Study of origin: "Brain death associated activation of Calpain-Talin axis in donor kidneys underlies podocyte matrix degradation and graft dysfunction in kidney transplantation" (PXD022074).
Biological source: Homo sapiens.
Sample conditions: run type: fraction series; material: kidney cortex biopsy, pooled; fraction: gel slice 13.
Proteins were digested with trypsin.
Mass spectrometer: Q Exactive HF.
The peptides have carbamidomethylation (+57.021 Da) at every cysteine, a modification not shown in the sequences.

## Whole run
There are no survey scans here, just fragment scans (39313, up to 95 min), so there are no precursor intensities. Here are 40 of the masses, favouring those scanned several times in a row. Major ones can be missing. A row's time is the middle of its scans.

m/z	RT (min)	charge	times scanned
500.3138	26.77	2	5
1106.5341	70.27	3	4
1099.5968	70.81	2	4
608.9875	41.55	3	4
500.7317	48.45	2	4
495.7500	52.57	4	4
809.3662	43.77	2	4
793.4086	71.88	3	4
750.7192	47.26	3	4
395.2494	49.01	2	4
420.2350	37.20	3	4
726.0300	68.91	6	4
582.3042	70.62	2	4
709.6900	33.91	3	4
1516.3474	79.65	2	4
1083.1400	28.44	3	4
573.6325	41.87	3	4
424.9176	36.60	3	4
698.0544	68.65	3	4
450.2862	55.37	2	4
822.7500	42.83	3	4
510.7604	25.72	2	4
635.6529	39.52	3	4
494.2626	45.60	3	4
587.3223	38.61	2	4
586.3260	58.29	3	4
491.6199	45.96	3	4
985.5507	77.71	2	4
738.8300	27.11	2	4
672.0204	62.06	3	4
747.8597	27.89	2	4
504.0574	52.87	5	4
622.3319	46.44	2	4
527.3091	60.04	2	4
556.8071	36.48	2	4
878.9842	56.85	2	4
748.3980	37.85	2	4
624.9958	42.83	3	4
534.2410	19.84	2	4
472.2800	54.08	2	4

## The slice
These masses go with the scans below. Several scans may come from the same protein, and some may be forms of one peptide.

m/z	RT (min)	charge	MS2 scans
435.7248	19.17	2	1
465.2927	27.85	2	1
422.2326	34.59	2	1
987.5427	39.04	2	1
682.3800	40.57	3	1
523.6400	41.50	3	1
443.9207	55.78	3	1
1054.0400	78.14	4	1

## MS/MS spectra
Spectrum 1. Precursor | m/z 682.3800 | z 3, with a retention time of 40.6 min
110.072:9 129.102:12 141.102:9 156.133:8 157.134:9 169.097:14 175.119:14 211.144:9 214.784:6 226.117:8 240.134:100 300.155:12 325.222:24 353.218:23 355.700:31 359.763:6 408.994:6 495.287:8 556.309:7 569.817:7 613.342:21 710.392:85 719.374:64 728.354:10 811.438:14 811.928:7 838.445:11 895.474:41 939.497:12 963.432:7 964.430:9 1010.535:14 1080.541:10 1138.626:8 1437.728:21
Ions assigned:
* 175.119 = y1
* 613.342 = y7
* 710.392 = y8
* 355.700 = y8^2+
* 838.445 = y10
* 939.497 = y11
* 1010.535 = y12
* 1138.626 = y13
* 569.817 = y13^2+
* 1437.728 = y16
* 719.374 = y16^2+
* 811.438 = y18^2+
* 895.474 = y20^2+
* 353.218 = b4
* 495.287 = b6
* 325.222 = a4
* 141.102 = internal-PA-CO
* 169.097 = internal-PA
* 211.144 = internal-IP
* 226.117 = internal-GAP
* 240.134 = internal-PAA
Ranking:
  AAIPAALPSDKATGAPGAGPGVR (prob. 99%)
From: Sterol 26-hydroxylase, mitochondrial (CYP27A1, Q02318)

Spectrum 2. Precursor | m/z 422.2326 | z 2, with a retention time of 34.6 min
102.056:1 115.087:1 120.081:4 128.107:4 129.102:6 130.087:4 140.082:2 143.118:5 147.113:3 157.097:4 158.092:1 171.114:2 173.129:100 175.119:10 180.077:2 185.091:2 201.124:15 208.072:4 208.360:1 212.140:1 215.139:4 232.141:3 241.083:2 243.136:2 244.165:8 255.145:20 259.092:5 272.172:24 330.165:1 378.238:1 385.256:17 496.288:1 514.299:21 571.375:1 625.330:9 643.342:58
Ions assigned:
* 175.119 = y1
* 272.172 = y2
* 385.256 = y3
* 514.299 = y4
* 643.342 = y5
* 201.124 = b2
* 330.165 = b3
* 158.092 = y1-NH3
* 255.145 = y2-NH3
* 496.288 = y4-H2O
* 625.330 = y5-H2O
* 173.129 = a2
* 215.139 = internal-LE-CO
* 241.083 = internal-EE-H2O
* 243.136 = internal-LE
* 259.092 = internal-EE
* 102.056 = immonium E
Ranking:
  SLEEIPR (prob. 99%)
From: Sterol 26-hydroxylase, mitochondrial (CYP27A1, Q02318)

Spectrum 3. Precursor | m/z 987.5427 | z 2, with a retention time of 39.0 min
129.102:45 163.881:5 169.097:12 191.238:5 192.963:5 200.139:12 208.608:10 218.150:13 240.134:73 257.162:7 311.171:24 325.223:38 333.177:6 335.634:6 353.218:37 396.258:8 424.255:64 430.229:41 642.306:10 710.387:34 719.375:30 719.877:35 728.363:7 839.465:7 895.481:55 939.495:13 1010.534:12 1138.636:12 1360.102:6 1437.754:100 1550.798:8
Relative to scan 1, the neutral mass is about 71.05 Da lighter. Shared peaks include scan 1's y8, y11, y12, y13, y16, y16^2+ and y20^2+.
Ions assigned:
* 710.387 = y8
* 939.495 = y11
* 1010.534 = y12
* 1138.636 = y13
* 1437.754 = y16
* 719.375 = y16^2+
* 1550.798 = y17
* 895.481 = y20^2+
* 353.218 = b4
* 424.255 = b5
* 257.162 = y2-NH3
* 325.223 = a4
* 396.258 = a5
* 169.097 = internal-PA
* 200.139 = internal-KA
* 240.134 = internal-PAA
* 311.171 = internal-GPGV
* 719.877 = y16^2+ isotope
Ranking:
  AIPAALPSDKATGAPGAGPGVR (prob. 90%)
From: Sterol 26-hydroxylase, mitochondrial (CYP27A1, Q02318)

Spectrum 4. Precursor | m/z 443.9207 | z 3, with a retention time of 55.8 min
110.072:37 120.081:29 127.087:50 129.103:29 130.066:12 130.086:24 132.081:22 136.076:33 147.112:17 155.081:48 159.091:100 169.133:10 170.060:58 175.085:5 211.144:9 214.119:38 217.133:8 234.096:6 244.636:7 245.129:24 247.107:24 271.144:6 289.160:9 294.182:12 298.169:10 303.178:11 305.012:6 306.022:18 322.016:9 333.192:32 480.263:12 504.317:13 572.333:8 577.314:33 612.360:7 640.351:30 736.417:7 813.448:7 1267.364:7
Ions assigned:
* 147.112 = y1
* 333.192 = y2
* 480.263 = y3
* 577.314 = y4
* 289.160 = y4^2+
* 572.333 = y9^2+
* 271.144 = b4^2+
* 640.351 = b5
* 129.103 = y1-H2O
* 130.086 = y1-NH3
* 736.417 = b6-NH3
* 612.360 = a5
* 120.081 = immonium F
* 159.091 = immonium W
Ranking:
  WTRPVLPFWK (prob. 99%)
From: Sterol 26-hydroxylase, mitochondrial (CYP27A1, Q02318)

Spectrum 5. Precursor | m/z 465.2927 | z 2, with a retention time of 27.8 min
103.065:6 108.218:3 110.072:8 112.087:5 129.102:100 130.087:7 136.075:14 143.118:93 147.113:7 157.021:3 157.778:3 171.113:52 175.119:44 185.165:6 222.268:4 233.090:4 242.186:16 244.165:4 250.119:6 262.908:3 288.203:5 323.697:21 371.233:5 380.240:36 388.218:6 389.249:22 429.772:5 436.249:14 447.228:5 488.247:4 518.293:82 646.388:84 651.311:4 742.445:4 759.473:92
Ions assigned:
* 175.119 = y1
* 288.203 = y2
* 389.249 = y3
* 518.293 = y4
* 646.388 = y5
* 323.697 = y5^2+
* 759.473 = y6
* 380.240 = y6^2+
* 429.772 = y7^2+
* 171.113 = b2
* 742.445 = y6-NH3
* 371.233 = y6-H2O^2+
* 143.118 = a2
* 242.186 = internal-LK
* 112.087 = immonium R-NH3
Ranking:
  AVLKETLR (prob. 99%)
From: Sterol 26-hydroxylase, mitochondrial (CYP27A1, Q02318)

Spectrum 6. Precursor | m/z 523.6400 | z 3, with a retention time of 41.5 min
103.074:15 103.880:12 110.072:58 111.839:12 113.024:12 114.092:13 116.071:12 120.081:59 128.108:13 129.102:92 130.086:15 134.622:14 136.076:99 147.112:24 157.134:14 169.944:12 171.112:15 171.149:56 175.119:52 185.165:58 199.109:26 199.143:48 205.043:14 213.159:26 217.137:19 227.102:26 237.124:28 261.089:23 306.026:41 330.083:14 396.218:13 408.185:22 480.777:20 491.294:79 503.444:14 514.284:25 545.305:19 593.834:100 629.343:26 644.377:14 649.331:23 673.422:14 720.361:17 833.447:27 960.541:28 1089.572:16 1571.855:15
Ions assigned:
* 175.119 = y1
* 673.422 = y6
* 960.541 = y9
* 480.777 = y9^2+
* 1089.572 = y10
* 545.305 = y10^2+
* 593.834 = y11^2+
* 629.343 = y12^2+
* 199.143 = b2
* 171.149 = a2
Ranking:
  VVLAPETGELKSVAR (prob. 99%)
From: Sterol 26-hydroxylase, mitochondrial (CYP27A1, Q02318)

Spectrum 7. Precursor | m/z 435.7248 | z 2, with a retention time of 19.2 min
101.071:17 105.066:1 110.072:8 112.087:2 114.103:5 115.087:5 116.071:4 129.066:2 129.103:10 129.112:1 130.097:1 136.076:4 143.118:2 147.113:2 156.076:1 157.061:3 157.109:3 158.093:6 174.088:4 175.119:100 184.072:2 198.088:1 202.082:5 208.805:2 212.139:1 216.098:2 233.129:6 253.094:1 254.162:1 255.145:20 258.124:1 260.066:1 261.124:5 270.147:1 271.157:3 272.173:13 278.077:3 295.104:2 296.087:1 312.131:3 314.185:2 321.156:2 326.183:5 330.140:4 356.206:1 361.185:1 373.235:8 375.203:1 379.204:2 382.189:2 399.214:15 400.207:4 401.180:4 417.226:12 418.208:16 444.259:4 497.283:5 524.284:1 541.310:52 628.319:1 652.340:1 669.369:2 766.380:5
Ions assigned:
* 175.119 = y1
* 272.173 = y2
* 444.259 = y4
* 541.310 = y5
* 271.157 = y5^2+
* 669.369 = y6
* 202.082 = b2
* 330.140 = b3
* 157.109 = y1-H2O
* 158.093 = y1-NH3
* 254.162 = y2-H2O
* 255.145 = y2-NH3
* 524.284 = y5-NH3
* 652.340 = y6-NH3
* 326.183 = y6-H2O^2+
* 184.072 = b2-H2O
* 312.131 = b3-H2O
* 174.088 = a2
* 198.088 = internal-SQ-H2O
* 216.098 = internal-SQ
* 270.147 = internal-PAT
* 101.071 = immonium Q
* 112.087 = immonium R-NH3
Ranking:
  NSQPATPR (prob. 99%)
From: Sterol 26-hydroxylase, mitochondrial (CYP27A1, Q02318)

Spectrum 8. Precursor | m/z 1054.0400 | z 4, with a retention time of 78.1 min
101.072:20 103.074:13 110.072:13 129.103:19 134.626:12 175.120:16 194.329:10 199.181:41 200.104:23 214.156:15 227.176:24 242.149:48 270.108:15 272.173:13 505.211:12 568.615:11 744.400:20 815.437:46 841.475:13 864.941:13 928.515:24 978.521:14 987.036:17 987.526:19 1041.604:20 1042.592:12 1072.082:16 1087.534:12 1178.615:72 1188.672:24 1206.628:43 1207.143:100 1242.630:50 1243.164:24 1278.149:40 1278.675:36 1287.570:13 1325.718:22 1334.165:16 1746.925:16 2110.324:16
Ions assigned:
* 175.120 = y1
* 272.173 = y2
* 744.400 = y7
* 815.437 = y8
* 928.515 = y9
* 1041.604 = y10
* 1188.672 = y11
* 1325.718 = y12
* 987.526 = y18^2+
* 1178.615 = y22^2+
* 1207.143 = y23^2+
* 1242.630 = y24^2+
* 1278.149 = y25^2+
* 227.176 = b2
* 841.475 = b7
* 1087.534 = b9
* 864.941 = y16-NH3^2+
* 978.521 = y18-H2O^2+
* 199.181 = a2
* 200.104 = internal-AQ
* 214.156 = internal-QL-CO
* 242.149 = internal-QL
* 270.108 = internal-GPD
* 101.072 = immonium Q
* 110.072 = immonium H
Ranking:
  LIDEKLEDMEAQLQAAGPDGIQ[Deamidated]VSGYLHFLLASGQLSPR as its M+2 isotope (prob. 60%)
  LIDEKLEDMEAQLQAAGPDGIQVSGYLHFLLASGQLSPR as its M+3 isotope (prob. 15%)
  LIDEKLEDMEAQLQ[Deamidated]AAGPDGIQVSGYLHFLLASGQLSPR as its M+2 isotope (prob. 5%)
  LIDEKLEDMEAQ[Deamidated]LQAAGPDGIQVSGYLHFLLASGQLSPR as its M+2 isotope (prob. 5%)
A deamidated peptide is hard to tell from a heavier isotope of the unmodified one.
From: Sterol 26-hydroxylase, mitochondrial (CYP27A1, Q02318)

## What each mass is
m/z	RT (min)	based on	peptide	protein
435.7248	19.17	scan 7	NSQPATPR	CYP27A1
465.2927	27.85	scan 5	AVLKETLR	CYP27A1
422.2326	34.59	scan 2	SLEEIPR	CYP27A1
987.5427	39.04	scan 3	AIPAALPSDKATGAPGAGPGVR	CYP27A1
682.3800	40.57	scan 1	AAIPAALPSDKATGAPGAGPGVR	CYP27A1
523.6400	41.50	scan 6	VVLAPETGELKSVAR	CYP27A1
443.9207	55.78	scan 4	WTRPVLPFWK	CYP27A1
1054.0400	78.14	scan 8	LIDEKLEDMEAQLQAAGPDGIQ[Deamidated]VSGYLHFLLASGQLSPR as its M+2 isotope (uncertain)	CYP27A1

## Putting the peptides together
- Scans 1, 2, 3, 4, 5, 6, 7 and 8: 8 peptides of Sterol 26-hydroxylase, mitochondrial (CYP27A1, Q02318). These scans cover residues 29-51, 56-62, 260-269, 285-323, 388-395, 452-459 and 499-513 of its 531 residues.